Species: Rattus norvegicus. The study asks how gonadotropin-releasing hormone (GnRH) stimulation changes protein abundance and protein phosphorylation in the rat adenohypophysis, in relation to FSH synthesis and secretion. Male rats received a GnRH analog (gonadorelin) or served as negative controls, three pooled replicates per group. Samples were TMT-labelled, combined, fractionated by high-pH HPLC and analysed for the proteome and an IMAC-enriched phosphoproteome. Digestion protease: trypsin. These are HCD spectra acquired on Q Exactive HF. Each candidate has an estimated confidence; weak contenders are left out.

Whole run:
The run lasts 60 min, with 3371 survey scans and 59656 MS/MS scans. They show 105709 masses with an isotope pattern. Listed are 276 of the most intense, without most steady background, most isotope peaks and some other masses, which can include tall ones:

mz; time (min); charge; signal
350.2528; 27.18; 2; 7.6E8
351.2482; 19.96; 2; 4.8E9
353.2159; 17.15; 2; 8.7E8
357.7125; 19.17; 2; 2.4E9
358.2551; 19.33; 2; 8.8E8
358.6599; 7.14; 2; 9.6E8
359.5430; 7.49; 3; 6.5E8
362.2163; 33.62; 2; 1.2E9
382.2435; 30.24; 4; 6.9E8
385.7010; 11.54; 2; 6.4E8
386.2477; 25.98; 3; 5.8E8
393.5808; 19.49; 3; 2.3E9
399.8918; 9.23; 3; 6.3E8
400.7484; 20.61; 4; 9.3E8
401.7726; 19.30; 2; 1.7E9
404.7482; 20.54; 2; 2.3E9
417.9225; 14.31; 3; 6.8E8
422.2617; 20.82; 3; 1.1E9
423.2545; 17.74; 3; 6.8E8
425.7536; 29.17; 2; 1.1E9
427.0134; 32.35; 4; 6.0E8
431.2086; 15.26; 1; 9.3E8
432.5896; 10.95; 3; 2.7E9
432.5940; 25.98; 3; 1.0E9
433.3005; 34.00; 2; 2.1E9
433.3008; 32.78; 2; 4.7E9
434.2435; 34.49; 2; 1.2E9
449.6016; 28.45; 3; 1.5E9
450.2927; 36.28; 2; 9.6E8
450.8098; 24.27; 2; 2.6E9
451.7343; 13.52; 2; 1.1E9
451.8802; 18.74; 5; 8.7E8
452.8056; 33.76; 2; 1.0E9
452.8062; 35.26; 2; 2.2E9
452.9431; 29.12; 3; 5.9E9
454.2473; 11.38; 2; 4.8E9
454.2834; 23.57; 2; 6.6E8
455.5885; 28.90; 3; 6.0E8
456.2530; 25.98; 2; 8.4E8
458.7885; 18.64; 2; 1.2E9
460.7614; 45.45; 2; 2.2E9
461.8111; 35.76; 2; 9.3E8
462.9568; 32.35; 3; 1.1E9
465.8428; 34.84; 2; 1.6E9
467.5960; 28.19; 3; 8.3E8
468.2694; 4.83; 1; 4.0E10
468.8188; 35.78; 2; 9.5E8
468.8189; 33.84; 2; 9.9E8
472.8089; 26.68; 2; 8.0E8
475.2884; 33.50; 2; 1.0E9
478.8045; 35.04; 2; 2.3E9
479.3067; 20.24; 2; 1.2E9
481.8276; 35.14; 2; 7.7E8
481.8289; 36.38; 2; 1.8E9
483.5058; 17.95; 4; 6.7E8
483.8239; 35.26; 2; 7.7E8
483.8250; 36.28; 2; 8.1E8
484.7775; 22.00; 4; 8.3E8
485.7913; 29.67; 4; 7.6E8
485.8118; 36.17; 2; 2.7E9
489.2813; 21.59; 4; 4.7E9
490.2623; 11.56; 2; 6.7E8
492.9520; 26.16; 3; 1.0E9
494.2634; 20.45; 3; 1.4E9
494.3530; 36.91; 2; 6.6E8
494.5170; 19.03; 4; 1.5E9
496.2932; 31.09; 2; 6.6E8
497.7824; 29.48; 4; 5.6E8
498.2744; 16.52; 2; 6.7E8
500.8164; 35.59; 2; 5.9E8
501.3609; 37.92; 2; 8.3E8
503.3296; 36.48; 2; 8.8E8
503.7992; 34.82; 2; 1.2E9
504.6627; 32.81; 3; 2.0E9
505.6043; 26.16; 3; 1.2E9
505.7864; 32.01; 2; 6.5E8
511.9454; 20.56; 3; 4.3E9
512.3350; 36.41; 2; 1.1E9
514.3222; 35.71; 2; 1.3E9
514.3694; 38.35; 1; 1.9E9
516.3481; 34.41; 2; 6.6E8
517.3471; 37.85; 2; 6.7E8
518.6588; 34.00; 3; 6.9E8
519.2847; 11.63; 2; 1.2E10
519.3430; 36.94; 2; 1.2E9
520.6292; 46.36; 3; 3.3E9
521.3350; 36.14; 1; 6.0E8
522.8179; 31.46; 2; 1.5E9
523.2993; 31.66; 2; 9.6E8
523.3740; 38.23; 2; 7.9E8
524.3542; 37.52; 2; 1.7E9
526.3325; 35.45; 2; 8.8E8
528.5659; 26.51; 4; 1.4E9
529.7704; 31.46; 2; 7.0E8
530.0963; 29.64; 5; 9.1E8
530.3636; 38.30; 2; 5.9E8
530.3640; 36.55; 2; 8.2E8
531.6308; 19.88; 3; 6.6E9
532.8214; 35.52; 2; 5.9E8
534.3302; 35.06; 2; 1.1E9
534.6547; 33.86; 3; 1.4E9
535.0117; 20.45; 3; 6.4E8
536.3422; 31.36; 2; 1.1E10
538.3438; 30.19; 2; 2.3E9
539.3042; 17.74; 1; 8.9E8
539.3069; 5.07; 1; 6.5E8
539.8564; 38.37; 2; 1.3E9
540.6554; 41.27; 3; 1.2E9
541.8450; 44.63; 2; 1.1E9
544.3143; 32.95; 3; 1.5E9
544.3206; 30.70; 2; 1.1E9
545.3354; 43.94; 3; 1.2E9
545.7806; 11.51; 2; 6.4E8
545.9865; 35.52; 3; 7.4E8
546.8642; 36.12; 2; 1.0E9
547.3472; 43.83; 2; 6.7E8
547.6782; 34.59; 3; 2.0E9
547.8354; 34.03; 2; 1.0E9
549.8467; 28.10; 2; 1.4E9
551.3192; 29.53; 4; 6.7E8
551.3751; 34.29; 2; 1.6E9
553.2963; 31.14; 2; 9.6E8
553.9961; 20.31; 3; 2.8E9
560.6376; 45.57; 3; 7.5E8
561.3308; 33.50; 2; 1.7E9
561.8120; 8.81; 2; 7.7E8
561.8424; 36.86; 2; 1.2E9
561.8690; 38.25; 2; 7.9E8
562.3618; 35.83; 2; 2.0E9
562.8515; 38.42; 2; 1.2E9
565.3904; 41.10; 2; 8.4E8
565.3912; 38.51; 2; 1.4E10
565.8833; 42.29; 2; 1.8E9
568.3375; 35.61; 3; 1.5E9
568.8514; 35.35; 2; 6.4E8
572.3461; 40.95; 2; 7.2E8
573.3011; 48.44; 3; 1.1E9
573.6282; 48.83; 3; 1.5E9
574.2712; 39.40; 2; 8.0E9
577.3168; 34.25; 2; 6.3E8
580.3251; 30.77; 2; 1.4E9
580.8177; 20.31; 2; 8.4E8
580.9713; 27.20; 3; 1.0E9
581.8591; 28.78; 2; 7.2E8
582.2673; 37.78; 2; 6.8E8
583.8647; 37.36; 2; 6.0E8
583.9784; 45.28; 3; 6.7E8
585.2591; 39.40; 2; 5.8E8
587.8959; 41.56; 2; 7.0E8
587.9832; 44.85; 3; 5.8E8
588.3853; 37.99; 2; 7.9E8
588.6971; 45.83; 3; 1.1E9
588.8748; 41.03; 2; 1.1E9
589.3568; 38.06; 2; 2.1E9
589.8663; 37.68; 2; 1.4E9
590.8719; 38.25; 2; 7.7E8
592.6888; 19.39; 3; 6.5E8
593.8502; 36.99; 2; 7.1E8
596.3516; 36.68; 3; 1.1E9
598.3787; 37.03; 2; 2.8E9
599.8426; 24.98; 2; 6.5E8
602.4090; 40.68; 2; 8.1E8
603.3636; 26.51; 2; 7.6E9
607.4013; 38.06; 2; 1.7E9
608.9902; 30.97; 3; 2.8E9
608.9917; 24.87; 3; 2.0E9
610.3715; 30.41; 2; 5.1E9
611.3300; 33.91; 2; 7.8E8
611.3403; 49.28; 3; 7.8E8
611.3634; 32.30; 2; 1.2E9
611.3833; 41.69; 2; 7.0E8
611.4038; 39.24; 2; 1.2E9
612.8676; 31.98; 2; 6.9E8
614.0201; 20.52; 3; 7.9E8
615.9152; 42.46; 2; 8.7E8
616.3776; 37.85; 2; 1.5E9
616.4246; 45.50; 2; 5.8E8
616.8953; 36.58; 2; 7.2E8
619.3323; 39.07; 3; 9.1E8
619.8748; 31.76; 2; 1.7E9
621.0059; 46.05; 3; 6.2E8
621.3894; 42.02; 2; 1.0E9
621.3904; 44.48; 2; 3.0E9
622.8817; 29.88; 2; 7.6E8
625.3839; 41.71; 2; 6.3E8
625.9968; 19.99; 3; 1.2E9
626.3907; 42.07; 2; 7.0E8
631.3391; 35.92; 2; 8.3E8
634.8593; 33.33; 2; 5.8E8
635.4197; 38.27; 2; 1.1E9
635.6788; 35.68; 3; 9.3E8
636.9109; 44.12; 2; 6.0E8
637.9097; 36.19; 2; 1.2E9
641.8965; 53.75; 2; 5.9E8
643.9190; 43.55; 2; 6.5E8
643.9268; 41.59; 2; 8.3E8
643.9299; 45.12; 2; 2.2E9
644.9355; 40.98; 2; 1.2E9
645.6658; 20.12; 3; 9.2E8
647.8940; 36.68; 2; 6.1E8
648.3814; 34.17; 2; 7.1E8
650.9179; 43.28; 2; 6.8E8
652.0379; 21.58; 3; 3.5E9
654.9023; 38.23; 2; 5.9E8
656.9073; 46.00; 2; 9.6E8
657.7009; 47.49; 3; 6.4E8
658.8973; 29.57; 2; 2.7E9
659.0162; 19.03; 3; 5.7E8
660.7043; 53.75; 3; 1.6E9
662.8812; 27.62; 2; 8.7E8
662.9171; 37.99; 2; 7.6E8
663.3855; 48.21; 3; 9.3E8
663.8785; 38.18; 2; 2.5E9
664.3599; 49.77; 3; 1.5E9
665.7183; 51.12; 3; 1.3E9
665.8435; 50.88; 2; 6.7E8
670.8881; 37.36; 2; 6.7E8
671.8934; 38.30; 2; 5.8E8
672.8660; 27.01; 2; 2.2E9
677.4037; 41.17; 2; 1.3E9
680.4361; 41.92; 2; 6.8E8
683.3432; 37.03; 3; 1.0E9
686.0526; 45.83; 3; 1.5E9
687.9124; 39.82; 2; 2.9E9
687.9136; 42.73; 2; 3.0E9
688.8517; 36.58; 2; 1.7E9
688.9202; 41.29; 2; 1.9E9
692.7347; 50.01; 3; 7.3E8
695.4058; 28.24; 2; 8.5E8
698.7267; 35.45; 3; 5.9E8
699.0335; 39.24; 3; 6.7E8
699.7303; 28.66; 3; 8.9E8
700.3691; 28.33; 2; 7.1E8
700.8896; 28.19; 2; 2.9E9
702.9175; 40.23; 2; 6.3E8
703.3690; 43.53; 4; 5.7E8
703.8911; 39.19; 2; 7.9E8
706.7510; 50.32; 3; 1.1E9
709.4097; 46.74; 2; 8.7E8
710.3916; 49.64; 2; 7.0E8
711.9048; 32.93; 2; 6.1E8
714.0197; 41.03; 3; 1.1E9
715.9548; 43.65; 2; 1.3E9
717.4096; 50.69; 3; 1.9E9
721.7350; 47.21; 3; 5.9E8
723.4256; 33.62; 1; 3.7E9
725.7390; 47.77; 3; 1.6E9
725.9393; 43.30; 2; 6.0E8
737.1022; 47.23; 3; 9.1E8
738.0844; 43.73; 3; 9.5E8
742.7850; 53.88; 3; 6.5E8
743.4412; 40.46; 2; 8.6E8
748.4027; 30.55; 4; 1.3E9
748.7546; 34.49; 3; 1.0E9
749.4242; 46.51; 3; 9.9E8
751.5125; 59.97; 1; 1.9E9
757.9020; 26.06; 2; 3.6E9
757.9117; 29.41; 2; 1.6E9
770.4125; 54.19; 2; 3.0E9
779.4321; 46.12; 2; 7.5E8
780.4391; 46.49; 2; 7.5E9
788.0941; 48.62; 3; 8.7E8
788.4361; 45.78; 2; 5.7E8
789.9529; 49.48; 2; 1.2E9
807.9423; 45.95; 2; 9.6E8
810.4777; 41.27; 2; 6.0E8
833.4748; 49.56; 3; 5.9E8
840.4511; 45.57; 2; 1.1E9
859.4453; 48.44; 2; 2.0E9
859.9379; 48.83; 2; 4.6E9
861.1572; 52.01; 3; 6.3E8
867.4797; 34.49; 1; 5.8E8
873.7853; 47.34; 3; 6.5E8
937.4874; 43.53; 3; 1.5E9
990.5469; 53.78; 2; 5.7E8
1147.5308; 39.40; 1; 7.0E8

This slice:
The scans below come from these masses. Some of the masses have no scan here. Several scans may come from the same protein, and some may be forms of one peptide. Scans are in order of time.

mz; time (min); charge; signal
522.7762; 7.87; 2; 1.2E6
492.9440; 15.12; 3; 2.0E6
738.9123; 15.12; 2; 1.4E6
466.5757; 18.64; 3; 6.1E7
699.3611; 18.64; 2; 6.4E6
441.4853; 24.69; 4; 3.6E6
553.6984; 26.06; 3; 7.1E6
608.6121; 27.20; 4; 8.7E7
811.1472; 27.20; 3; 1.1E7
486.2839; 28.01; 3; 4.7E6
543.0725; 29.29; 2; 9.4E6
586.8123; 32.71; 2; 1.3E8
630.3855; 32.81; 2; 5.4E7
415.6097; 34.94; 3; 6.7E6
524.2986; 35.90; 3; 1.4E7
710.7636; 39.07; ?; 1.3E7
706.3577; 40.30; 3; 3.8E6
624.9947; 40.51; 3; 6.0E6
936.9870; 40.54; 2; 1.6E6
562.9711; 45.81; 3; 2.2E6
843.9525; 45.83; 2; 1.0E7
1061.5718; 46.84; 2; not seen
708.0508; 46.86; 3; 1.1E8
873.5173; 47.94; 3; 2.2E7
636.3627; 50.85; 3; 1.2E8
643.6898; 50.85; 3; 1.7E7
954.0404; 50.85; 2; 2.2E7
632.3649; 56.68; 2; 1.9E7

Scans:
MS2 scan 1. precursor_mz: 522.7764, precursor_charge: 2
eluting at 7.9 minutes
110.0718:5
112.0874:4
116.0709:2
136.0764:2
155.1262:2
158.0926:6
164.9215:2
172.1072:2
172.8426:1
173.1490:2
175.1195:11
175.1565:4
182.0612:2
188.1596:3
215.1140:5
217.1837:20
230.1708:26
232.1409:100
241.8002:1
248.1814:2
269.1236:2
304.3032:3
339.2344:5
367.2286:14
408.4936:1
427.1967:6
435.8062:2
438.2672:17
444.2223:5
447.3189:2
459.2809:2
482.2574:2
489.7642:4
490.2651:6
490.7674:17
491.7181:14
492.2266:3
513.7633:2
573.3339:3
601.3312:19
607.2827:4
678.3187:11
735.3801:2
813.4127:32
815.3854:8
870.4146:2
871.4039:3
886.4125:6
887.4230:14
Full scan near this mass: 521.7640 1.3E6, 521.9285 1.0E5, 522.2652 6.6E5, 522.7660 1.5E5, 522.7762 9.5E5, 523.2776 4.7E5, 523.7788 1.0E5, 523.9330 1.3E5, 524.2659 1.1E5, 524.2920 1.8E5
Peak annotations:
175.12 → y1
232.14 → y2
444.22 → y4
607.28 → y5
678.32 → y6
367.23 → b1
438.27 → b2
601.33 → b3
813.41 → b5
158.09 → y1-NH3
215.11 → y2-NH3
427.20 → y4-NH3
339.23 → a1
573.33 → a3
513.76 → precursor-H2O 2+
110.07 → imm. H
112.09 → imm. R-NH3
136.08 → imm. Y
230.17 → intact tag
Best match: [TMT6plex]-HAYPDGR
Assignment confidence: 99%
From: E3 ubiquitin-protein ligase makorin-2 (Mkrn2, Q5XI23)

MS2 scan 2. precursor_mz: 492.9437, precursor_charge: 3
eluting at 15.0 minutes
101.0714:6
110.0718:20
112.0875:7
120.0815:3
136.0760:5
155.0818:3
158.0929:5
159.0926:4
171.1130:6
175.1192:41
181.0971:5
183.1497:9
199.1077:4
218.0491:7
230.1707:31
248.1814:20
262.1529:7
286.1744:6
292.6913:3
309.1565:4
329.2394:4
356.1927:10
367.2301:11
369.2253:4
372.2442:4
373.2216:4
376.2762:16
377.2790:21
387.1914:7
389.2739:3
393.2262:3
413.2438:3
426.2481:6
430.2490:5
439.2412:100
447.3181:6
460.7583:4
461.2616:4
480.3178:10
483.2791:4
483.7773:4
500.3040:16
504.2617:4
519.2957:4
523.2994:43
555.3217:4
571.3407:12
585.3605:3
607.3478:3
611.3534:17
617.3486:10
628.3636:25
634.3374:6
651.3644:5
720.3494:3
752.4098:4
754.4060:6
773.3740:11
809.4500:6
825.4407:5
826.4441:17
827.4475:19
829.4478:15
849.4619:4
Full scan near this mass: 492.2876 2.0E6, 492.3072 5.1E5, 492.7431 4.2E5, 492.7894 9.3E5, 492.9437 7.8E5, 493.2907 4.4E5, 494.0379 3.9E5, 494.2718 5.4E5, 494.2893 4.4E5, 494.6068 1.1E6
Peak annotations:
175.12 → y1
369.23 → y3
426.25 → y4
523.30 → y5
262.15 → y5 2+
651.36 → y6
752.41 → y7
849.46 → y8
372.24 → b2
500.30 → b3
571.34 → b4
628.36 → b5
158.09 → y1-NH3
634.34 → y6-NH3
483.28 → b3-NH3
101.07 → imm. Q
112.09 → imm. R-NH3
230.17 → intact tag
Best match: [TMT6plex]-AAQAGPTQPGPPR
Assignment confidence: 99%
From: PHD finger protein 23 (Phf23, A0A8I5ZRG2)

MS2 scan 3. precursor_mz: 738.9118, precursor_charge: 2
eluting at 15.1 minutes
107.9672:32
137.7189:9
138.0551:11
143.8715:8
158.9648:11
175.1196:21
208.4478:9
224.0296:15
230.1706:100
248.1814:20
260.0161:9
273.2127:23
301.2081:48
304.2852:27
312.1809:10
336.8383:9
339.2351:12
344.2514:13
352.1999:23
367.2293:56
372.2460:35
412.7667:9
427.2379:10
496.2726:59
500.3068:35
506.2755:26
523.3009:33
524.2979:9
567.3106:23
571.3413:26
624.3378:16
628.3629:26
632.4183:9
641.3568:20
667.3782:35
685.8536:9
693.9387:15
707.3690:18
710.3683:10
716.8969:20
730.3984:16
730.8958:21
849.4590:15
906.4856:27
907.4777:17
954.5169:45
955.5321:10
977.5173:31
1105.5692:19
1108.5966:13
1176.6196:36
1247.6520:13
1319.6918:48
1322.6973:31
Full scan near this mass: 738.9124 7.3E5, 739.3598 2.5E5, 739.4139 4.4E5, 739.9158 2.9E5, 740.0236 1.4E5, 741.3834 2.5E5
The same neutral mass as scan 2, at another charge and at about the same time. Recurring here: scan 2's b2, b3, b4, b5, y1, y5 and y8.
Peak annotations:
175.12 → y1
523.30 → y5
849.46 → y8
906.49 → y9
977.52 → y10
1105.57 → y11
1176.62 → y12
301.21 → b1
372.25 → b2
500.31 → b3
571.34 → b4
628.36 → b5
954.52 → b8
1108.60 → b10
352.20 → y3-NH3
506.28 → y5-NH3
273.21 → a1
344.25 → a2
730.40 → precursor-NH3 2+
230.17 → intact tag
730.90 → precursor-NH3 2+ isotope
Best match: [TMT6plex]-AAQAGPTQPGPPR
Assignment confidence: 99%
From: PHD finger protein 23 (Phf23, A0A8I5ZRG2)

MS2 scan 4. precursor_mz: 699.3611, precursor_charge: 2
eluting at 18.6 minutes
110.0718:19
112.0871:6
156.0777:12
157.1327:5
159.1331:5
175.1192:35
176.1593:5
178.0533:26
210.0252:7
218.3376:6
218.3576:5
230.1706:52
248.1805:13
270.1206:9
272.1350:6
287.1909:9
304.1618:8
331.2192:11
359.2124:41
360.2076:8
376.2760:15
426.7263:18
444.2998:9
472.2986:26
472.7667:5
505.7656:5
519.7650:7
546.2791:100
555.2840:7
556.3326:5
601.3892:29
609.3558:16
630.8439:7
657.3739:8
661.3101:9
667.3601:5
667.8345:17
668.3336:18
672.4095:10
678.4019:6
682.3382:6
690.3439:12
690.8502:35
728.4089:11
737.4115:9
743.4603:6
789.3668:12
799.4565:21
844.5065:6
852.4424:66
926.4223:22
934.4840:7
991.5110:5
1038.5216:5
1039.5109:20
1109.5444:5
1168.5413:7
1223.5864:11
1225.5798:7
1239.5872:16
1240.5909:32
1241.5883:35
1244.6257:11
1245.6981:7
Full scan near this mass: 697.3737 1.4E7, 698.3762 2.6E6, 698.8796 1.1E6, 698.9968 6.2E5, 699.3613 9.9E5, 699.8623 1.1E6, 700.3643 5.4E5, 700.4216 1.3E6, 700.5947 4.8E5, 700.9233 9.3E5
Peak annotations:
175.12 → y1
546.28 → y4
661.31 → y5
789.37 → y6
926.42 → y7
1039.51 → y8
359.21 → b1
472.30 → b2
609.36 → b3
737.41 → b4
852.44 → b5
426.73 → b5 2+
1038.52 → b6
519.77 → b6 2+
1109.54 → b7
555.28 → b7 2+
1223.59 → b8
272.14 → y2-NH3
360.21 → b4-H2O 2+
331.22 → a1
444.30 → a2
690.85 → precursor-NH3 2+
110.07 → imm. H
112.09 → imm. R-NH3
230.17 → intact tag
Best match: [TMT6plex]-EIHQDWANR
Assignment confidence: 99%
From: Protein BRICK1 (Brk1, A6IBT1)

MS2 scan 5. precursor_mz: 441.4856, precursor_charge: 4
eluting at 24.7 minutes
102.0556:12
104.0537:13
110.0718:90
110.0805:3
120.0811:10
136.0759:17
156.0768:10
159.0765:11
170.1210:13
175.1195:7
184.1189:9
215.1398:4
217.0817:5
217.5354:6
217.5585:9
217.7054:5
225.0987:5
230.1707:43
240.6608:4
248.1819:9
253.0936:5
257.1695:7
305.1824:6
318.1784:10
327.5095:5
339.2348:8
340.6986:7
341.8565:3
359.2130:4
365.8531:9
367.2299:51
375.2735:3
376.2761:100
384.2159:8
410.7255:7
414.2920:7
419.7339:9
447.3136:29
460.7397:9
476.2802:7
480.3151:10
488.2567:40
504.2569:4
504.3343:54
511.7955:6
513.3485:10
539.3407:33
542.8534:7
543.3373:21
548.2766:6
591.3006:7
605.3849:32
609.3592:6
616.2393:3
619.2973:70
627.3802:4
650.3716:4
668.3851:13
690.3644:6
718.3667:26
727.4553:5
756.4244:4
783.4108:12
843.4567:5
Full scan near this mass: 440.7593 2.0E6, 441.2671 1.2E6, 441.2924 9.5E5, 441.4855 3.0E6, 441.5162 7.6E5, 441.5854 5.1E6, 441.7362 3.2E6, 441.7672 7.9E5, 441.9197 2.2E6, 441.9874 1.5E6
Peak annotations:
376.28 → y1
539.34 → y2
668.39 → y3
783.41 → y4
460.74 → y5 2+
504.26 → y6 2+
367.23 → b1
184.12 → b1 2+
480.32 → b2
240.66 → b2 2+
609.36 → b3
305.18 → b3 2+
756.42 → b4
843.46 → b5
327.51 → b6 3+
548.28 → b7 2+
365.85 → b7 3+
650.37 → y3-H2O
339.23 → a1
225.10 → int. SH
253.09 → int. HD
102.06 → imm. E
110.07 → imm. H
120.08 → imm. F
136.08 → imm. Y
230.17 → intact tag
Best match: [TMT6plex]-HLEFSHDQ[Deamidated]YK[TMT6plex]
Assignment confidence: 99%
From: N-acetylneuraminate-9-phosphate synthase (Nans, A0A8I6GKW3)

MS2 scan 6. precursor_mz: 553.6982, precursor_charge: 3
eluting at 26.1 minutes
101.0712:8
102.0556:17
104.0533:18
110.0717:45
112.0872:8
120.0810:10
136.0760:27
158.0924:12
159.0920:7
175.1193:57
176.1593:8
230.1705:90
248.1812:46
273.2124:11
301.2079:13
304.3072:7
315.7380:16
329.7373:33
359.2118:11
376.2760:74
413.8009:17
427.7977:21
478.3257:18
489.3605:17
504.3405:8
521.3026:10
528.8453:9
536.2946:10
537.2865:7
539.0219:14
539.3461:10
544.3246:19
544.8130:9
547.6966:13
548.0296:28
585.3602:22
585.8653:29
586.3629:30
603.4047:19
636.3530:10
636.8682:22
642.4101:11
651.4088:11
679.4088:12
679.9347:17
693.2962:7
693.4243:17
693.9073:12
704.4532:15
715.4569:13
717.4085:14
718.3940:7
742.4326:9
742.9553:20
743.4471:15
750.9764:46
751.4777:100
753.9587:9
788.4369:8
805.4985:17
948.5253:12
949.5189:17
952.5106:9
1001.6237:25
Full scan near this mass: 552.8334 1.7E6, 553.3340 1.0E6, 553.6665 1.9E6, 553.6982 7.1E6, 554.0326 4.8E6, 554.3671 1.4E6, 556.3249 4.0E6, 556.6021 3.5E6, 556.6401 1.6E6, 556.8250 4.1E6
Peak annotations:
376.28 → y1
489.36 → y2
603.40 → y3
704.45 → y4
805.50 → y5
1001.62 → y7
301.21 → b1
329.74 → b2 2+
427.80 → b4 2+
478.33 → b5 2+
528.85 → b6 2+
585.87 → b7 2+
642.41 → b8 2+
273.21 → a1
547.70 → precursor-H2O 3+
230.17 → intact tag
586.36 → b7 2+ isotope
Best match: [TMT6plex]-AK[TMT6plex]PVTTNLK[TMT6plex]
Assignment confidence: 99%
From: Ribosomal biogenesis factor (Rbis, D3ZXR6)

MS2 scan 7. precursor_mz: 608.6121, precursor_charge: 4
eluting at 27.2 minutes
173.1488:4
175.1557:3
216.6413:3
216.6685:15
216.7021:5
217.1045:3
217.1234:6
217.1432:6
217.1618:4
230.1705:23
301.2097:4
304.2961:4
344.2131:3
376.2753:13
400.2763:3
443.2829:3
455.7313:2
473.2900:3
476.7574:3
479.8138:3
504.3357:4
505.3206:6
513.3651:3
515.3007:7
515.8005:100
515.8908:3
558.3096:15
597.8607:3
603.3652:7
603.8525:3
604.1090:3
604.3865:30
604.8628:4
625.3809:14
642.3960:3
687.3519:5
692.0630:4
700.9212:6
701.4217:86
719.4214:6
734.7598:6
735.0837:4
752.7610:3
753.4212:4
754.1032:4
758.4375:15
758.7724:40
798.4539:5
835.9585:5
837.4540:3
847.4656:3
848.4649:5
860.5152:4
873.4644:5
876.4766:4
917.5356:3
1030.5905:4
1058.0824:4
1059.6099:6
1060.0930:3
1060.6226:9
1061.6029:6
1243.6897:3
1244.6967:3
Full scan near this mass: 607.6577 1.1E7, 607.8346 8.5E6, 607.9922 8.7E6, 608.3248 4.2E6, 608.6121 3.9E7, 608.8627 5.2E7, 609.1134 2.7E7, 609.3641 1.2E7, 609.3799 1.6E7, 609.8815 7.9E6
Peak annotations:
376.28 → y1
505.32 → y2
604.39 → y3
719.42 → y4
848.46 → y5
603.37 → y6 2+
701.42 → y8 2+
625.38 → y10 3+
344.21 → b1
443.28 → b2
558.31 → b3
1030.59 → b5
515.80 → b5 2+
604.86 → b7-H2O 2+
604.11 → precursor-H2O 4+
473.29 → int. DK[TMT6plex]
798.45 → int. PVK[TMT6plex]ED
230.17 → intact tag
Best match: [TMT6plex]-NVDK[TMT6plex]DPVK[TMT6plex]EDVEK[TMT6plex]
Assignment confidence: 99%
From: SWI/SNF-related matrix-associated actin-dependent regulator of chromatin a2 (Smarca2, Q6DUH4)

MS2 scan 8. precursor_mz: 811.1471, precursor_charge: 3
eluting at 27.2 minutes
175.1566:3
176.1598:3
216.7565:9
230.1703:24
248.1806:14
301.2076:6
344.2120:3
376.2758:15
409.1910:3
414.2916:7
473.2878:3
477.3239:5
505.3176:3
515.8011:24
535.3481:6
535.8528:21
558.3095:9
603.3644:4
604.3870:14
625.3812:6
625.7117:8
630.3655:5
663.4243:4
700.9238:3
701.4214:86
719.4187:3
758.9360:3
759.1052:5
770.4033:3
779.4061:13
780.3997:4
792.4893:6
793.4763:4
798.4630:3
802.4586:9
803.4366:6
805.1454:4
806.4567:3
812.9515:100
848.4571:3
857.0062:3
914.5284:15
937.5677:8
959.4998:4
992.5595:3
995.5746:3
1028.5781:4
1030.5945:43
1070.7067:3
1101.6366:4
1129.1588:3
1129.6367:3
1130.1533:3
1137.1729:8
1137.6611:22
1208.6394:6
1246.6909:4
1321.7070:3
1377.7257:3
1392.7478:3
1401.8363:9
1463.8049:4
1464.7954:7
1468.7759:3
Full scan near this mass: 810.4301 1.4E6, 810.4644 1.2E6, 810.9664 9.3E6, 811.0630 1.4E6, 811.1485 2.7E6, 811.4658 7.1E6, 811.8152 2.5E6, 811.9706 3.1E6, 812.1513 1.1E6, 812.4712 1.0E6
Same neutral mass as scan 7, in a different charge state and at about the same time. Shared peaks include that scan's y1, y2, y3, y4, y5, y6 2+, y8 2+ and y10 3+.
Peak annotations:
376.28 → y1
505.32 → y2
604.39 → y3
719.42 → y4
848.46 → y5
603.36 → y6 2+
1401.84 → y8
701.42 → y8 2+
758.94 → y9 2+
937.57 → y10 2+
625.38 → y10 3+
344.21 → b1
558.31 → b3
1030.59 → b5
515.80 → b5 2+
792.49 → b8 2+
857.01 → b9 2+
914.53 → b10 2+
1028.58 → b12 2+
805.15 → precursor-H2O 3+
230.17 → intact tag
625.71 → y10 3+ isotope
Best match: [TMT6plex]-NVDK[TMT6plex]DPVK[TMT6plex]EDVEK[TMT6plex]
Assignment confidence: 99%
From: SWI/SNF-related matrix-associated actin-dependent regulator of chromatin a2 (Smarca2, Q6DUH4)

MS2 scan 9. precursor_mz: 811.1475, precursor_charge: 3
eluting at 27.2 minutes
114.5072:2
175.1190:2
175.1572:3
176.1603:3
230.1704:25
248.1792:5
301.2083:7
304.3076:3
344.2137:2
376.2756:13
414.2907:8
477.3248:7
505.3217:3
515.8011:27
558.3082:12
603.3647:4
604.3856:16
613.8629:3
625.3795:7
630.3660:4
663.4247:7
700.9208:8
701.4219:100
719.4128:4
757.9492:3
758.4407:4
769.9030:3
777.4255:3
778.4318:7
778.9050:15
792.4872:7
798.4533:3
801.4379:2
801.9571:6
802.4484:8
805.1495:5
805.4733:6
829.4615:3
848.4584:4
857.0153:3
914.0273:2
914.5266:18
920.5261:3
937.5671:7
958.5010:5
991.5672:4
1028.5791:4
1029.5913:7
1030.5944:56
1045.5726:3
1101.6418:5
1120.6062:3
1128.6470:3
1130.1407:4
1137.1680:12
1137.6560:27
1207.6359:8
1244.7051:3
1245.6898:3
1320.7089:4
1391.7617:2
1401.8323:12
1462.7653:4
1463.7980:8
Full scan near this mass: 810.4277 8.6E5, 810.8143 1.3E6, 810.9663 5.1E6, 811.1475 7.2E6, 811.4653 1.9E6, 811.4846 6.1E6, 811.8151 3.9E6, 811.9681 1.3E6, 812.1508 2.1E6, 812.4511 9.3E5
Same precursor as scan 8 and at about the same time. Shared peaks include that scan's y3, y4, y5, y6 2+, y8, y8 2+, y10 2+ and y10 3+.
Peak annotations:
376.28 → y1
505.32 → y2
604.39 → y3
719.41 → y4
848.46 → y5
603.36 → y6 2+
1401.83 → y8
701.42 → y8 2+
937.57 → y10 2+
625.38 → y10 3+
344.21 → b1
558.31 → b3
1030.59 → b5
515.80 → b5 2+
613.86 → b7 2+
792.49 → b8 2+
857.02 → b9 2+
914.53 → b10 2+
1028.58 → b12 2+
805.15 → precursor-H2O 3+
805.47 → precursor-NH3 3+
798.45 → int. PVK[TMT6plex]ED
230.17 → intact tag
Best match: [TMT6plex]-NVDK[TMT6plex]DPVK[TMT6plex]EDVEK[TMT6plex]
Assignment confidence: 99%
From: SWI/SNF-related matrix-associated actin-dependent regulator of chromatin a2 (Smarca2, Q6DUH4)
Likely also present: [TMT6plex]-AISEAQESVTK[TMT6plex] (2+), giving b2 414.29, y2 477.32, b4 630.37, y4 663.42, b6 829.46, y6 920.53, b7 958.50, y7 991.57, y8 1120.61, y9 1207.64

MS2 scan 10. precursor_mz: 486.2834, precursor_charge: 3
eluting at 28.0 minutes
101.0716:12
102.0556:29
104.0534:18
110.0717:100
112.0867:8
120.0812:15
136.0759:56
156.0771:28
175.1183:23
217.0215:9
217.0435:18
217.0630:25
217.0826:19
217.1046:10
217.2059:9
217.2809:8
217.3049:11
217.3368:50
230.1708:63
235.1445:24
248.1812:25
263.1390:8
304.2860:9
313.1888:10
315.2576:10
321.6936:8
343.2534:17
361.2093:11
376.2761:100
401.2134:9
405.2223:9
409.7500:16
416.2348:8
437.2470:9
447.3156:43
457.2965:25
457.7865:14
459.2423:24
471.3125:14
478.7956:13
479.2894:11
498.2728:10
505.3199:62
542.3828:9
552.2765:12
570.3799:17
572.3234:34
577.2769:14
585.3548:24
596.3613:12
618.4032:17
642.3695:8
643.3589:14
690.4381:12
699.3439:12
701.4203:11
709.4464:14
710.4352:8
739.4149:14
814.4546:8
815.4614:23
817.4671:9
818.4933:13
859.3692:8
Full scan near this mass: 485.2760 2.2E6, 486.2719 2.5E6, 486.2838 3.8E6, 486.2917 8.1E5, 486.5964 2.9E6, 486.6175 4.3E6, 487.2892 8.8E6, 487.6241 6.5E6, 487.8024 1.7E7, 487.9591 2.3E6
Peak annotations:
376.28 → y1
505.32 → y2
642.37 → y3
321.69 → y3 2+
343.25 → b1
457.30 → b2
570.38 → b3
701.42 → b4
815.46 → b5
315.26 → a1
542.38 → a3
102.06 → imm. E
104.05 → imm. M
110.07 → imm. H
230.17 → intact tag
Best match: [TMT6plex]-INIMNHEK[TMT6plex]
Assignment confidence: 99%
From: Ribosomal biogenesis factor (Rbis, D3ZXR6)
Likely also present: [TMT6plex]-MHTC[Carbamidomethyl]FDVYR (3+), giving y1 175.12, y3 437.25, y4 552.28, y5 699.34, y6 859.37

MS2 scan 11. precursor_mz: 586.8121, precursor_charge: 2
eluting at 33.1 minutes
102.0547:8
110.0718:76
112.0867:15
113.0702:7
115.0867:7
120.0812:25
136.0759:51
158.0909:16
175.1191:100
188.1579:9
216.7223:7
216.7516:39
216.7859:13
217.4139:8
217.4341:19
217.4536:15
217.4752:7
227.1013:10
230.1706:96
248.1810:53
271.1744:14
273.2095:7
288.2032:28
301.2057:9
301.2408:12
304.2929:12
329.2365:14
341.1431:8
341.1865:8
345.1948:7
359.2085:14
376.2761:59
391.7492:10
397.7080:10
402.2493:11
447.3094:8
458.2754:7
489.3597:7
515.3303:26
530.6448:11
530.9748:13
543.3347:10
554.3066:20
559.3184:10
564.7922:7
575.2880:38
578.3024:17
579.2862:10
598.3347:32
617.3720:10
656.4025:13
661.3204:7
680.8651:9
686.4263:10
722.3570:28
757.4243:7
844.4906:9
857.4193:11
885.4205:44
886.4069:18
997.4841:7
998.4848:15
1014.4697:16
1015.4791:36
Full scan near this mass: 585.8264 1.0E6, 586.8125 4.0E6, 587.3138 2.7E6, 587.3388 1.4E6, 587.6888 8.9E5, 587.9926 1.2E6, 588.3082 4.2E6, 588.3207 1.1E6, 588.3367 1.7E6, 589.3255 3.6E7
Peak annotations:
175.12 → y1
288.20 → y2
598.33 → y4
575.29 → b3
722.36 → b4
885.42 → b5
158.09 → y1-NH3
271.17 → y2-NH3
857.42 → a5
578.30 → precursor-NH3 2+
102.05 → imm. E
112.09 → imm. R-NH3
120.08 → imm. F
136.08 → imm. Y
230.17 → intact tag
Best match: [TMT6plex]-ETDFYLR
Assignment confidence: 98%
From: Activator of basal transcription 1 (Abt1, Q4KLM5)

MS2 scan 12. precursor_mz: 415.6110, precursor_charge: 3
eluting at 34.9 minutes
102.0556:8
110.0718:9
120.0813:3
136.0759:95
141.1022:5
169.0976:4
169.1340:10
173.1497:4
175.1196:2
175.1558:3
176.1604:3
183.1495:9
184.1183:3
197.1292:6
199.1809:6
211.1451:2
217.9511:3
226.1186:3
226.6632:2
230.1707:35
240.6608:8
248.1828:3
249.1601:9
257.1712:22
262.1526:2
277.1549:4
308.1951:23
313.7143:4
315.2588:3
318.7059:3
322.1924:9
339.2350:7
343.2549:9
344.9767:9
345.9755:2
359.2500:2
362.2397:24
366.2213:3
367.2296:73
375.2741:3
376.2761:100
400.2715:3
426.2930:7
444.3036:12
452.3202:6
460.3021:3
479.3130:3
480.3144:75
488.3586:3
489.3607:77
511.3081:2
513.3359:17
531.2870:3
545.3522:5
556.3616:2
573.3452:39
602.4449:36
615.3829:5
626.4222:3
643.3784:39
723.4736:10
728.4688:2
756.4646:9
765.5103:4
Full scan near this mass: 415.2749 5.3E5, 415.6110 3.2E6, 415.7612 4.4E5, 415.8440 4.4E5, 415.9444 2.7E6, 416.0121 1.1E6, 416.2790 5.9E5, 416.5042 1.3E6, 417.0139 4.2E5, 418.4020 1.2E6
Peak annotations: no assignments
Best match: no reliable match

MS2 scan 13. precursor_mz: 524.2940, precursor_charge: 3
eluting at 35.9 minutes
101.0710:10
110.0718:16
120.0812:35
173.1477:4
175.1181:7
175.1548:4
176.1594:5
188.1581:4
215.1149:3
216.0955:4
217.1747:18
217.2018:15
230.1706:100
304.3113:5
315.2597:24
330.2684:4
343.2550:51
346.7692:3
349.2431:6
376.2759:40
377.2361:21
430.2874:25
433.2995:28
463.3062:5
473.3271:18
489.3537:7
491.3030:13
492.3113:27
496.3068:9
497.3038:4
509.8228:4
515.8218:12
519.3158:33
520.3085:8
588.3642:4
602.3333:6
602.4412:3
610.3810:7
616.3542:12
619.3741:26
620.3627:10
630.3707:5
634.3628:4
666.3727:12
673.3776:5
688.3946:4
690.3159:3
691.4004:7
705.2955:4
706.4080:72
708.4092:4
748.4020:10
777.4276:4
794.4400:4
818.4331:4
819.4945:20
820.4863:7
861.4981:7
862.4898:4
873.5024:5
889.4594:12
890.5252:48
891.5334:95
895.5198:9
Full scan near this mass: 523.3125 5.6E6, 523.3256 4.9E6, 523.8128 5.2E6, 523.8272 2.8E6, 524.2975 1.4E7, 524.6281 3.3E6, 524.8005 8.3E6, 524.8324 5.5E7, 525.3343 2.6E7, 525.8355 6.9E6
Peak annotations:
376.28 → y1
491.30 → y2
777.43 → y5
519.32 → b3
666.37 → b4
794.44 → b5
602.33 → y3-NH3
101.07 → imm. Q
120.08 → imm. F
230.17 → intact tag
Best match: [TMT6plex]-AFAFQASQDK[TMT6plex]
Assignment confidence: 95%
From: E3 ubiquitin-protein ligase makorin-2 (Mkrn2, Q5XI23)

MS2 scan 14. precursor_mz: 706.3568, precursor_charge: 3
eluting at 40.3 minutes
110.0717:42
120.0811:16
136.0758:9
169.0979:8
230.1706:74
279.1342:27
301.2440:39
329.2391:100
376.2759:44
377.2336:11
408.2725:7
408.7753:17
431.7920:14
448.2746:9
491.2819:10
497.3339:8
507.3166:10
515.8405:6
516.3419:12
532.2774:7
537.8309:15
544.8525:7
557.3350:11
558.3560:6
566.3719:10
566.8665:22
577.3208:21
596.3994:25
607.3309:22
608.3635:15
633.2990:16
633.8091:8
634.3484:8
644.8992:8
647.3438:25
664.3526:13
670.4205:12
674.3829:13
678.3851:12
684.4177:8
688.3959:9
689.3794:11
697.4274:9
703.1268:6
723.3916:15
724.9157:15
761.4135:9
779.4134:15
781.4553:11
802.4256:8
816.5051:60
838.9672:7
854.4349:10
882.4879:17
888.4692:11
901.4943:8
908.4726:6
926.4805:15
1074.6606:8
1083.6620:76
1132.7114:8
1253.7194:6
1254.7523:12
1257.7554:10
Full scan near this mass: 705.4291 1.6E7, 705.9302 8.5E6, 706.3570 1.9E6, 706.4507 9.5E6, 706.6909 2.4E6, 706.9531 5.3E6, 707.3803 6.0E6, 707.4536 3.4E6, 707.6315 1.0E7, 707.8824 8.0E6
Peak annotations:
376.28 → y1
507.32 → y2
608.36 → y3
723.39 → y4
854.43 → y5
557.34 → b3
670.42 → b4
901.49 → b7
230.17 → intact tag
Best match: [TMT6plex]-PMVISSGM[Oxidation]QSMDTMK[TMT6plex]
Assignment confidence: 85%
From: N-acetylneuraminate-9-phosphate synthase (Nans, A0A8I6GKW3)

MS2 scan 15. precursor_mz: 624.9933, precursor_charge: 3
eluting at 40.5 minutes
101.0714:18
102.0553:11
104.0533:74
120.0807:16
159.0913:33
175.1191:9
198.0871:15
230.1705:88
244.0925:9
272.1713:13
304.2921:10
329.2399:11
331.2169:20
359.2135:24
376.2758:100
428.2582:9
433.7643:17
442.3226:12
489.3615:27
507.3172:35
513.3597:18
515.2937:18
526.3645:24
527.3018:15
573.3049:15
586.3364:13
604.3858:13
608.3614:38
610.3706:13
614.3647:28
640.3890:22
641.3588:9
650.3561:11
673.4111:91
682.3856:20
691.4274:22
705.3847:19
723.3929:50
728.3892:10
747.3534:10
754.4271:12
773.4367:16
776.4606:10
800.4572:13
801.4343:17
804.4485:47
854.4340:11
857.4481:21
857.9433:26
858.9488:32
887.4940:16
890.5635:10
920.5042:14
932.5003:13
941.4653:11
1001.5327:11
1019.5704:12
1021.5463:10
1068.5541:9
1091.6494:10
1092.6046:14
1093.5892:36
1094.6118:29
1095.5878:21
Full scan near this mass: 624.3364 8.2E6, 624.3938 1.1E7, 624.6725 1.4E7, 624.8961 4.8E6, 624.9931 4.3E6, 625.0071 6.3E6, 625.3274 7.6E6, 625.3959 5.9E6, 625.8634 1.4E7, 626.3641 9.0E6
Against scan 14, this peptide measures about 244.09 Da lighter. The peaks in common include scan 14's y1, y2, y3, y4 and y5.
Peak annotations:
376.28 → y1
507.32 → y2
608.36 → y3
723.39 → y4
854.43 → y5
941.47 → y6
329.24 → b1
442.32 → b2
673.41 → b5
804.45 → b6
932.50 → b7
705.38 → y4-H2O
1001.53 → b8-H2O
776.46 → a6
101.07 → imm. Q
104.05 → imm. M
230.17 → intact tag
Best match: [TMT6plex]-VISSGMQSMDTMK[TMT6plex]
Assignment confidence: 99%
From: N-acetylneuraminate-9-phosphate synthase (Nans, A0A8I6GKW3)

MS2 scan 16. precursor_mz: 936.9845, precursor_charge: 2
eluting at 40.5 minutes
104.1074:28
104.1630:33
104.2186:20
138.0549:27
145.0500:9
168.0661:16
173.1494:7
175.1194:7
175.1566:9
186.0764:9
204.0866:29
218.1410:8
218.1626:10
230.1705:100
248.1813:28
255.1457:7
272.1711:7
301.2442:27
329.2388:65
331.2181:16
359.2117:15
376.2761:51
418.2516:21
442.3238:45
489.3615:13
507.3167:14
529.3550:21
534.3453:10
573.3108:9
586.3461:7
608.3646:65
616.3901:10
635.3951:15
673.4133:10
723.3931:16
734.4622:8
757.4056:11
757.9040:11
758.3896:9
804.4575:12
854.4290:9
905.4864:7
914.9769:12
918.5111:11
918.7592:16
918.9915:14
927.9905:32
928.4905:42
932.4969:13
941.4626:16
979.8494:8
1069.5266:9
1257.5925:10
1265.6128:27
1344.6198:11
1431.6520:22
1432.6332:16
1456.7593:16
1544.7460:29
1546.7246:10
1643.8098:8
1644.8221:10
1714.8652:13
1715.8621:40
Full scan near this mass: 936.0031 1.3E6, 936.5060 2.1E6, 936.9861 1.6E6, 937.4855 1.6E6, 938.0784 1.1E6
Same neutral mass as scan 15, at another charge and at about the same time. The peaks in common include that scan's b6, b7, y1, y2, y3, y4, y5 and y6.
Peak annotations:
376.28 → y1
507.32 → y2
608.36 → y3
723.39 → y4
854.43 → y5
941.46 → y6
1069.53 → y7
1257.59 → y9
1344.62 → y10
1431.65 → y11
1544.75 → y12
329.24 → b1
442.32 → b2
529.36 → b3
616.39 → b4
673.41 → b5
804.46 → b6
932.50 → b7
1265.61 → b10
301.24 → a1
927.99 → precursor-H2O 2+
230.17 → intact tag
928.49 → precursor-H2O 2+ isotope
Best match: [TMT6plex]-VISSGMQSMDTMK[TMT6plex]
Assignment confidence: 99%
From: N-acetylneuraminate-9-phosphate synthase (Nans, A0A8I6GKW3)

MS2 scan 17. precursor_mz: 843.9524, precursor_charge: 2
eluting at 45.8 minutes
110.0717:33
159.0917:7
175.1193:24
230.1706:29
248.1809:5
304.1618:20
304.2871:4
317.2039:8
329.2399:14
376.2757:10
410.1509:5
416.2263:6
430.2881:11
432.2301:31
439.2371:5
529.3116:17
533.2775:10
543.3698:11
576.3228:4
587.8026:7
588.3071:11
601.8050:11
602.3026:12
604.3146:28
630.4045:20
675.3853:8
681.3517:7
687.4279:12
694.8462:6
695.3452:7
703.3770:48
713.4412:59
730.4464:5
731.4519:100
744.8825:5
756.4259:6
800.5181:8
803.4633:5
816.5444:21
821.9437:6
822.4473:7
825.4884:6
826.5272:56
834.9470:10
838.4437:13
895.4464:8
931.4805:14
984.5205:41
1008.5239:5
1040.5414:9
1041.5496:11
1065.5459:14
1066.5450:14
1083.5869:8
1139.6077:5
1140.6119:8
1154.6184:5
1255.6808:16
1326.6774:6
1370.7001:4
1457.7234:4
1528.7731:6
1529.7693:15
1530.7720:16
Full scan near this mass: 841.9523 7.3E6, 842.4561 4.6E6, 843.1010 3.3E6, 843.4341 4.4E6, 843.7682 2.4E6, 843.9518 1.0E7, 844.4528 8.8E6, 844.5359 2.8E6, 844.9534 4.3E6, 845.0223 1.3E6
Peak annotations:
175.12 → y1
304.16 → y2
756.43 → y6
984.52 → y8
1083.59 → y9
1154.62 → y10
1255.68 → y11
1370.70 → y12
317.20 → b1
432.23 → b2
533.28 → b3
604.31 → b4
703.38 → b5
931.48 → b7
576.32 → a4
675.39 → a5
834.95 → precursor-H2O 2+
439.24 → int. PMPL
230.17 → intact tag
Best match: [TMT6plex]-SDTAVPMPLLEER
Assignment confidence: 99%
From: Queuosine 5'-phosphate N-glycosylase/hydrolase (Qng1, A6KAK3)

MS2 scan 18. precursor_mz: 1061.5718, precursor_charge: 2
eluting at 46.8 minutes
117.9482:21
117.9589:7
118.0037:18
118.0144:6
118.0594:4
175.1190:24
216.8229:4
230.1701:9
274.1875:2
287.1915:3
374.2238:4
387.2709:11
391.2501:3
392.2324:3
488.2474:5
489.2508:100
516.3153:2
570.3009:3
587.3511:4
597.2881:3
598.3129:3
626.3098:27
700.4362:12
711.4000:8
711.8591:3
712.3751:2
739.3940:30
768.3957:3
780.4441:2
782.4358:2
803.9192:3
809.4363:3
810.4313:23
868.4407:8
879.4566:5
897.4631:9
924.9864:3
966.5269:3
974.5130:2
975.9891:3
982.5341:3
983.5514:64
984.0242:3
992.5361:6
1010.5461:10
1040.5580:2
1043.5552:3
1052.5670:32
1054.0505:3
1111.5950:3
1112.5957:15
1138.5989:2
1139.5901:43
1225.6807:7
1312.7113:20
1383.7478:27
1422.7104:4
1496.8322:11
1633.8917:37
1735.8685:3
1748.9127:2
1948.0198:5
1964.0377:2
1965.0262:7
Peak annotations:
175.12 → y1
274.19 → y2
387.27 → y3
516.32 → y4
587.35 → y5
700.44 → y6
983.55 → y9
1112.60 → y10
1225.68 → y11
1312.71 → y12
1383.75 → y13
1496.83 → y14
1633.89 → y15
1748.91 → y16
287.19 → b1
374.22 → b2
489.25 → b3
626.31 → b4
739.39 → b5
810.43 → b6
897.46 → b7
1010.55 → b8
1139.59 → b9
570.30 → b9 2+
1422.71 → b12
711.86 → b12 2+
768.40 → b13 2+
803.92 → b14 2+
1735.87 → b15
868.44 → b15 2+
924.99 → b16 2+
1948.02 → b17
974.51 → b17 2+
966.53 → y9-NH3
879.46 → b7-H2O
992.54 → b8-H2O
598.31 → a4
711.40 → a5
782.44 → a6
1111.60 → a9
1052.57 → precursor-H2O 2+
597.29 → int. PGELAE
230.17 → intact tag
Best match: [TMT6plex]-GSDHLASLEPGELAELVR
Assignment confidence: 99%
From: N-acetylneuraminate-9-phosphate synthase (Nans, A0A8I6GKW3)

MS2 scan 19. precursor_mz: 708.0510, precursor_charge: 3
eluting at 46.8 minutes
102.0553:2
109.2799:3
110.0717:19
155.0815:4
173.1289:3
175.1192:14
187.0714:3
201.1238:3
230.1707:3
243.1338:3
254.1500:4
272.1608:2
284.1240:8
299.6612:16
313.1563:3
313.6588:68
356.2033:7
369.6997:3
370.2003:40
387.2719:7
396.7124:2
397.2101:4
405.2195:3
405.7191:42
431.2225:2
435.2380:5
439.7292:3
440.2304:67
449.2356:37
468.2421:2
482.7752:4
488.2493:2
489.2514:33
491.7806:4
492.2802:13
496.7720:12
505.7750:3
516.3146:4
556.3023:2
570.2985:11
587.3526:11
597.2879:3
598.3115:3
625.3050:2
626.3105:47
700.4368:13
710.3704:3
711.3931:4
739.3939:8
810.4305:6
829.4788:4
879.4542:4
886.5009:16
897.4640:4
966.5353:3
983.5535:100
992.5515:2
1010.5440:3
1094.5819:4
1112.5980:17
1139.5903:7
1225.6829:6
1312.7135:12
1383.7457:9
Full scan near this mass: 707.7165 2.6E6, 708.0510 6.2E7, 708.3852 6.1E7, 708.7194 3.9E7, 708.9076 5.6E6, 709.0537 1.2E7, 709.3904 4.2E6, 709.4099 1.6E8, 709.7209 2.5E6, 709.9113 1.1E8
The same neutral mass as scan 18, at another charge and at about the same time. Recurring here: that scan's y4, y5, y6, y9, y10, y11, y12 and y13.
Peak annotations:
175.12 → y1
387.27 → y3
516.31 → y4
587.35 → y5
700.44 → y6
829.48 → y7
886.50 → y8
983.55 → y9
492.28 → y9 2+
1112.60 → y10
1225.68 → y11
1312.71 → y12
1383.75 → y13
489.25 → b3
626.31 → b4
313.66 → b4 2+
739.39 → b5
370.20 → b5 2+
810.43 → b6
405.72 → b6 2+
897.46 → b7
449.24 → b7 2+
1010.54 → b8
505.78 → b8 2+
1139.59 → b9
570.30 → b9 2+
435.24 → y8-NH3 2+
966.54 → y9-NH3
1094.58 → y10-H2O
396.71 → b6-H2O 2+
879.45 → b7-H2O
440.23 → b7-H2O 2+
496.77 → b8-H2O 2+
598.31 → a4
155.08 → int. PG
173.13 → int. SL-CO
187.07 → int. GE
201.12 → int. SL
243.13 → int. LE
254.15 → int. LAS-H2O
272.16 → int. LAS
284.12 → int. EPG
397.21 → int. LEPG
468.24 → int. PGELA
597.29 → int. PGELAE
102.06 → imm. E
110.07 → imm. H
230.17 → intact tag
Best match: [TMT6plex]-GSDHLASLEPGELAELVR
Assignment confidence: 99%
From: N-acetylneuraminate-9-phosphate synthase (Nans, A0A8I6GKW3)

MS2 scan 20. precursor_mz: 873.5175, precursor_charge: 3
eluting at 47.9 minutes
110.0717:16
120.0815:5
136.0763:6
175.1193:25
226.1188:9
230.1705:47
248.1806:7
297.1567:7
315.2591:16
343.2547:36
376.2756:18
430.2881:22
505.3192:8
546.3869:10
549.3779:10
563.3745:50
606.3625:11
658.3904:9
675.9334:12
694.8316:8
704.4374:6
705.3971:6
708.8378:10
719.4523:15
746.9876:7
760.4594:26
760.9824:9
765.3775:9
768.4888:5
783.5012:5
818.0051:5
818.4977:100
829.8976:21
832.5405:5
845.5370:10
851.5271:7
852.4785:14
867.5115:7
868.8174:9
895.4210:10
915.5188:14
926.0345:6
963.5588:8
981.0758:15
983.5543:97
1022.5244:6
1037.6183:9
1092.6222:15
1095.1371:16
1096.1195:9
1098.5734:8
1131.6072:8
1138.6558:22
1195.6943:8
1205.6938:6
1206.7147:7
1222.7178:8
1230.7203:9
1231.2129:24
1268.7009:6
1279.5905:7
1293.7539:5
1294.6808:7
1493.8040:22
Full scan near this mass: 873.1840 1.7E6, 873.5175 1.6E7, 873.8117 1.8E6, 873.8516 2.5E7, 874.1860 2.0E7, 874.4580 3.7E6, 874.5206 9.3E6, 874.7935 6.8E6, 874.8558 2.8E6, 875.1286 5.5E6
Peak annotations:
175.12 → y1
658.39 → y5
983.55 → y8
1098.57 → y9
1268.70 → y11
1493.80 → y13
926.03 → y14 2+
1095.14 → y17 2+
1138.66 → y18 2+
343.25 → b1
430.29 → b2
768.49 → b5
563.37 → b6 2+
675.93 → b8 2+
704.44 → b9 2+
760.98 → b10 2+
818.50 → b11 2+
981.08 → b14 2+
1037.62 → b15 2+
1222.72 → b18 2+
315.26 → a1
867.51 → precursor-H2O 3+
226.12 → int. PQ
230.17 → intact tag
Best match: [TMT6plex]-ISPIQK[TMT6plex]PQGLDPVEILQER
Assignment confidence: 99%
From: SWI/SNF-related matrix-associated actin-dependent regulator of chromatin a2 (Smarca2, Q6DUH4)
Likely also present: [TMT6plex]-INPYMSSPC[Carbamidomethyl]HIEMILTEK[TMT6plex] (3+), giving y1 376.28, y2 505.32, y4 719.45, y5 832.54, b7 1022.52, y7 1092.62

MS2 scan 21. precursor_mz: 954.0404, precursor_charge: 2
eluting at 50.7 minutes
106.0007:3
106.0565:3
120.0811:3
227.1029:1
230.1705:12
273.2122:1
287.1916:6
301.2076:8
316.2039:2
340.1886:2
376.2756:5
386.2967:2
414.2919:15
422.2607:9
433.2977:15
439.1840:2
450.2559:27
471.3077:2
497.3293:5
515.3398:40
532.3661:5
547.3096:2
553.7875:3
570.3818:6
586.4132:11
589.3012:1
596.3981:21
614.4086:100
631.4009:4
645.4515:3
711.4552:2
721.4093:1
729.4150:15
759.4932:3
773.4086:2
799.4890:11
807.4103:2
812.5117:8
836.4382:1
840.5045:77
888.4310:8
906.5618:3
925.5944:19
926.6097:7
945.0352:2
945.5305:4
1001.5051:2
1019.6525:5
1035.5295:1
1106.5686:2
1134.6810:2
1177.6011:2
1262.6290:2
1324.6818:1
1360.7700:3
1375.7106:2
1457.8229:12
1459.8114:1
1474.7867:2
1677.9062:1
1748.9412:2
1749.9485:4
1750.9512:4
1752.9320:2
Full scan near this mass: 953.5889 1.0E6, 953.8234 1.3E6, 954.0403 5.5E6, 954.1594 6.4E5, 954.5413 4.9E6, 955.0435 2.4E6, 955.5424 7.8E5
Peak annotations:
376.28 → y1
433.30 → y2
532.37 → y3
645.45 → y4
759.49 → y5
906.56 → y6
1019.65 → y7
1134.68 → y8
1360.77 → y10
1457.82 → y11
729.42 → y11 2+
287.19 → b1
450.26 → b2
547.31 → b3
773.41 → b5
888.43 → b6
1262.63 → b9
1375.71 → b10
1474.79 → b11
515.34 → y3-NH3
422.26 → a2
945.04 → precursor-H2O 2+
945.53 → precursor-NH3 2+
439.18 → int. PPED
120.08 → imm. F
230.17 → intact tag
Best match: [TMT6plex]-GYPPEDIFNLVGK[TMT6plex]
Assignment confidence: 99%
From: N-acetylneuraminate-9-phosphate synthase (Nans, A0A8I6GKW3)

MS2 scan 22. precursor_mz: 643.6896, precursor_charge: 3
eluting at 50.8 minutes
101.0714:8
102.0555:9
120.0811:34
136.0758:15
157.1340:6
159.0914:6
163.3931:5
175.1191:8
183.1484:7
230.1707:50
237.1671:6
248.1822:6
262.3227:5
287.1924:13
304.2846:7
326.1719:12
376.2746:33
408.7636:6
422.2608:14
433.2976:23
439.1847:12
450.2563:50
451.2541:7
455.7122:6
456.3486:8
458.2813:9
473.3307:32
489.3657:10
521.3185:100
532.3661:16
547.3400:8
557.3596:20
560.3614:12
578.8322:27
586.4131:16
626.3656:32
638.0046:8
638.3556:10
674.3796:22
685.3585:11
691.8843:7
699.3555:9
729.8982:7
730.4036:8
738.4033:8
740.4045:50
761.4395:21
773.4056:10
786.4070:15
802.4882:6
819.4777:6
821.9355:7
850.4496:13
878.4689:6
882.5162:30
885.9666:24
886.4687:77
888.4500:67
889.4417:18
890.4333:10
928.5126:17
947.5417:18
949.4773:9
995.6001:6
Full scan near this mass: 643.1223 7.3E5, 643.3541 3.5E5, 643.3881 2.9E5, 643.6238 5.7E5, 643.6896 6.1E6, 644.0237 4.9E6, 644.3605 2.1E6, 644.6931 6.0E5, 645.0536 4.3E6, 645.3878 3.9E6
Compared with scan 21, this peptide measures about 21.98 Da heavier. Shared peaks include that scan's b1, b2, b5, y1, y2 and y3. Moved by the same mass, divided by the ion's charge: scan 21's y11 2+ to 740.40.
Peak annotations:
376.27 → y1
433.30 → y2
532.37 → y3
578.83 → y8 2+
691.88 → y10 2+
740.40 → y11 2+
821.94 → y12 2+
287.19 → b1
450.26 → b2
773.41 → b5
422.26 → a2
102.06 → imm. E
120.08 → imm. F
136.08 → imm. Y
230.17 → intact tag
Best match: [TMT6plex]-GYPPEDIFNLVGK[TMT6plex] and a sodium ion in place of a proton (+21.982 Da), position not fixed by the fragments
Assignment confidence: 90%
From: N-acetylneuraminate-9-phosphate synthase (Nans, A0A8I6GKW3)

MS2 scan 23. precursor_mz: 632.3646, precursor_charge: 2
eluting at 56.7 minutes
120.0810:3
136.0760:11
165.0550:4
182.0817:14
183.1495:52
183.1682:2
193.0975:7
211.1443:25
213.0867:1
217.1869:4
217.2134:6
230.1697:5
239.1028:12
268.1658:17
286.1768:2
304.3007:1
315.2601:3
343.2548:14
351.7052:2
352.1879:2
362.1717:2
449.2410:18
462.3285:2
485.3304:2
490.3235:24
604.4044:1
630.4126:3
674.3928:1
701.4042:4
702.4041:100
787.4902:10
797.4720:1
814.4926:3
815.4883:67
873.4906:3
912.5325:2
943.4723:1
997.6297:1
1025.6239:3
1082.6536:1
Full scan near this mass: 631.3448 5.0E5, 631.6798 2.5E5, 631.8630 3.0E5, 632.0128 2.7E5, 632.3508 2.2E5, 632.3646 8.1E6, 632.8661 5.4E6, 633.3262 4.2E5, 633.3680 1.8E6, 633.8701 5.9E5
Peak annotations:
182.08 → y1
239.10 → y2
352.19 → y3
449.24 → y4
343.25 → b1
490.32 → b2
702.40 → b4
815.49 → b5
912.53 → b6
1025.62 → b7
1082.65 → b8
797.47 → b5-H2O
315.26 → a1
462.33 → a2
787.49 → a5
997.63 → a7
183.15 → int. IP-CO
211.14 → int. IP
213.09 → int. PD
268.17 → int. PIG
120.08 → imm. F
136.08 → imm. Y
230.17 → intact tag
Best match: [TMT6plex]-LFPDIPIGY
Assignment confidence: 99%
From: N-acetylneuraminate-9-phosphate synthase (Nans, A0A8I6GKW3)

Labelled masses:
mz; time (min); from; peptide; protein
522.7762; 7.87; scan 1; [TMT6plex]-HAYPDGR; Mkrn2
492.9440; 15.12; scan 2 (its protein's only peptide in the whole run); [TMT6plex]-AAQAGPTQPGPPR; Phf23 (rests on one peptide)
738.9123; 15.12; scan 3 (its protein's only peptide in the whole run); [TMT6plex]-AAQAGPTQPGPPR; Phf23 (rests on one peptide)
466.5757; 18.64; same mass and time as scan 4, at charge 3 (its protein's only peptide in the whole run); [TMT6plex]-EIHQDWANR; Brk1 (rests on one peptide)
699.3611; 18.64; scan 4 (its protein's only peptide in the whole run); [TMT6plex]-EIHQDWANR; Brk1 (rests on one peptide)
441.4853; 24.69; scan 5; [TMT6plex]-HLEFSHDQ[Deamidated]YK[TMT6plex]; Nans
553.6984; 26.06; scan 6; [TMT6plex]-AK[TMT6plex]PVTTNLK[TMT6plex]; Rbis
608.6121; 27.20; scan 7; [TMT6plex]-NVDK[TMT6plex]DPVK[TMT6plex]EDVEK[TMT6plex]; Smarca2
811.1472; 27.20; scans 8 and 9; [TMT6plex]-NVDK[TMT6plex]DPVK[TMT6plex]EDVEK[TMT6plex]; Smarca2
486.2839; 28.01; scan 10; [TMT6plex]-INIMNHEK[TMT6plex]; Rbis
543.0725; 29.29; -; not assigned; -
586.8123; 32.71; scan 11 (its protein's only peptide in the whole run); [TMT6plex]-ETDFYLR; Abt1 (rests on one peptide)
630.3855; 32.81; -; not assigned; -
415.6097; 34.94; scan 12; not assigned; -
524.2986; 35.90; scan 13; [TMT6plex]-AFAFQASQDK[TMT6plex]; Mkrn2
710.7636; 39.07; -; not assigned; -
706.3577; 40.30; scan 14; [TMT6plex]-PMVISSGM[Oxidation]QSMDTMK[TMT6plex]; Nans
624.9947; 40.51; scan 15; [TMT6plex]-VISSGMQSMDTMK[TMT6plex]; Nans
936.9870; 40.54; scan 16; [TMT6plex]-VISSGMQSMDTMK[TMT6plex]; Nans
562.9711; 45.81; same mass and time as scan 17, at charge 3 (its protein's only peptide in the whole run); [TMT6plex]-SDTAVPMPLLEER; Qng1 (rests on one peptide)
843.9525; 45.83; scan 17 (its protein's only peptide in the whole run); [TMT6plex]-SDTAVPMPLLEER; Qng1 (rests on one peptide)
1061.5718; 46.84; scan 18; [TMT6plex]-GSDHLASLEPGELAELVR; Nans
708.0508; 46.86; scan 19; [TMT6plex]-GSDHLASLEPGELAELVR; Nans
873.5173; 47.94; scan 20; [TMT6plex]-ISPIQK[TMT6plex]PQGLDPVEILQER; Smarca2
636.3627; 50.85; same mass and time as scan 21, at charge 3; [TMT6plex]-GYPPEDIFNLVGK[TMT6plex]; Nans
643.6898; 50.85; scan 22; [TMT6plex]-GYPPEDIFNLVGK[TMT6plex], carrying a sodium ion in place of a proton (+21.982 Da) at an undetermined site; Nans
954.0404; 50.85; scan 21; [TMT6plex]-GYPPEDIFNLVGK[TMT6plex]; Nans
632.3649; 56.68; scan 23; [TMT6plex]-LFPDIPIGY; Nans

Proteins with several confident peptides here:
- Scans 1 and 13: 2 peptides of E3 ubiquitin-protein ligase makorin-2 (Mkrn2, Q5XI23). These scans cover residues 228-237 and 348-354 of its 417 residues.
- Scans 5, 14, 15, 16, 18, 19, 21, 22 and 23: 6 peptides of N-acetylneuraminate-9-phosphate synthase (Nans, A0A8I6GKW3). These scans cover residues 87-96, 152-166, 206-214, 247-264 and 321-333 of its 363 residues.
- Scans 6 and 10: 2 peptides of Ribosomal biogenesis factor (Rbis, D3ZXR6). These scans cover residues 92-100 and 102-109 of its 160 residues.
- Scans 7, 8, 9 and 20: 2 peptides of SWI/SNF-related matrix-associated actin-dependent regulator of chromatin a2 (Smarca2, Q6DUH4). These scans cover residues 335-353 and 1358-1370 of its 1597 residues.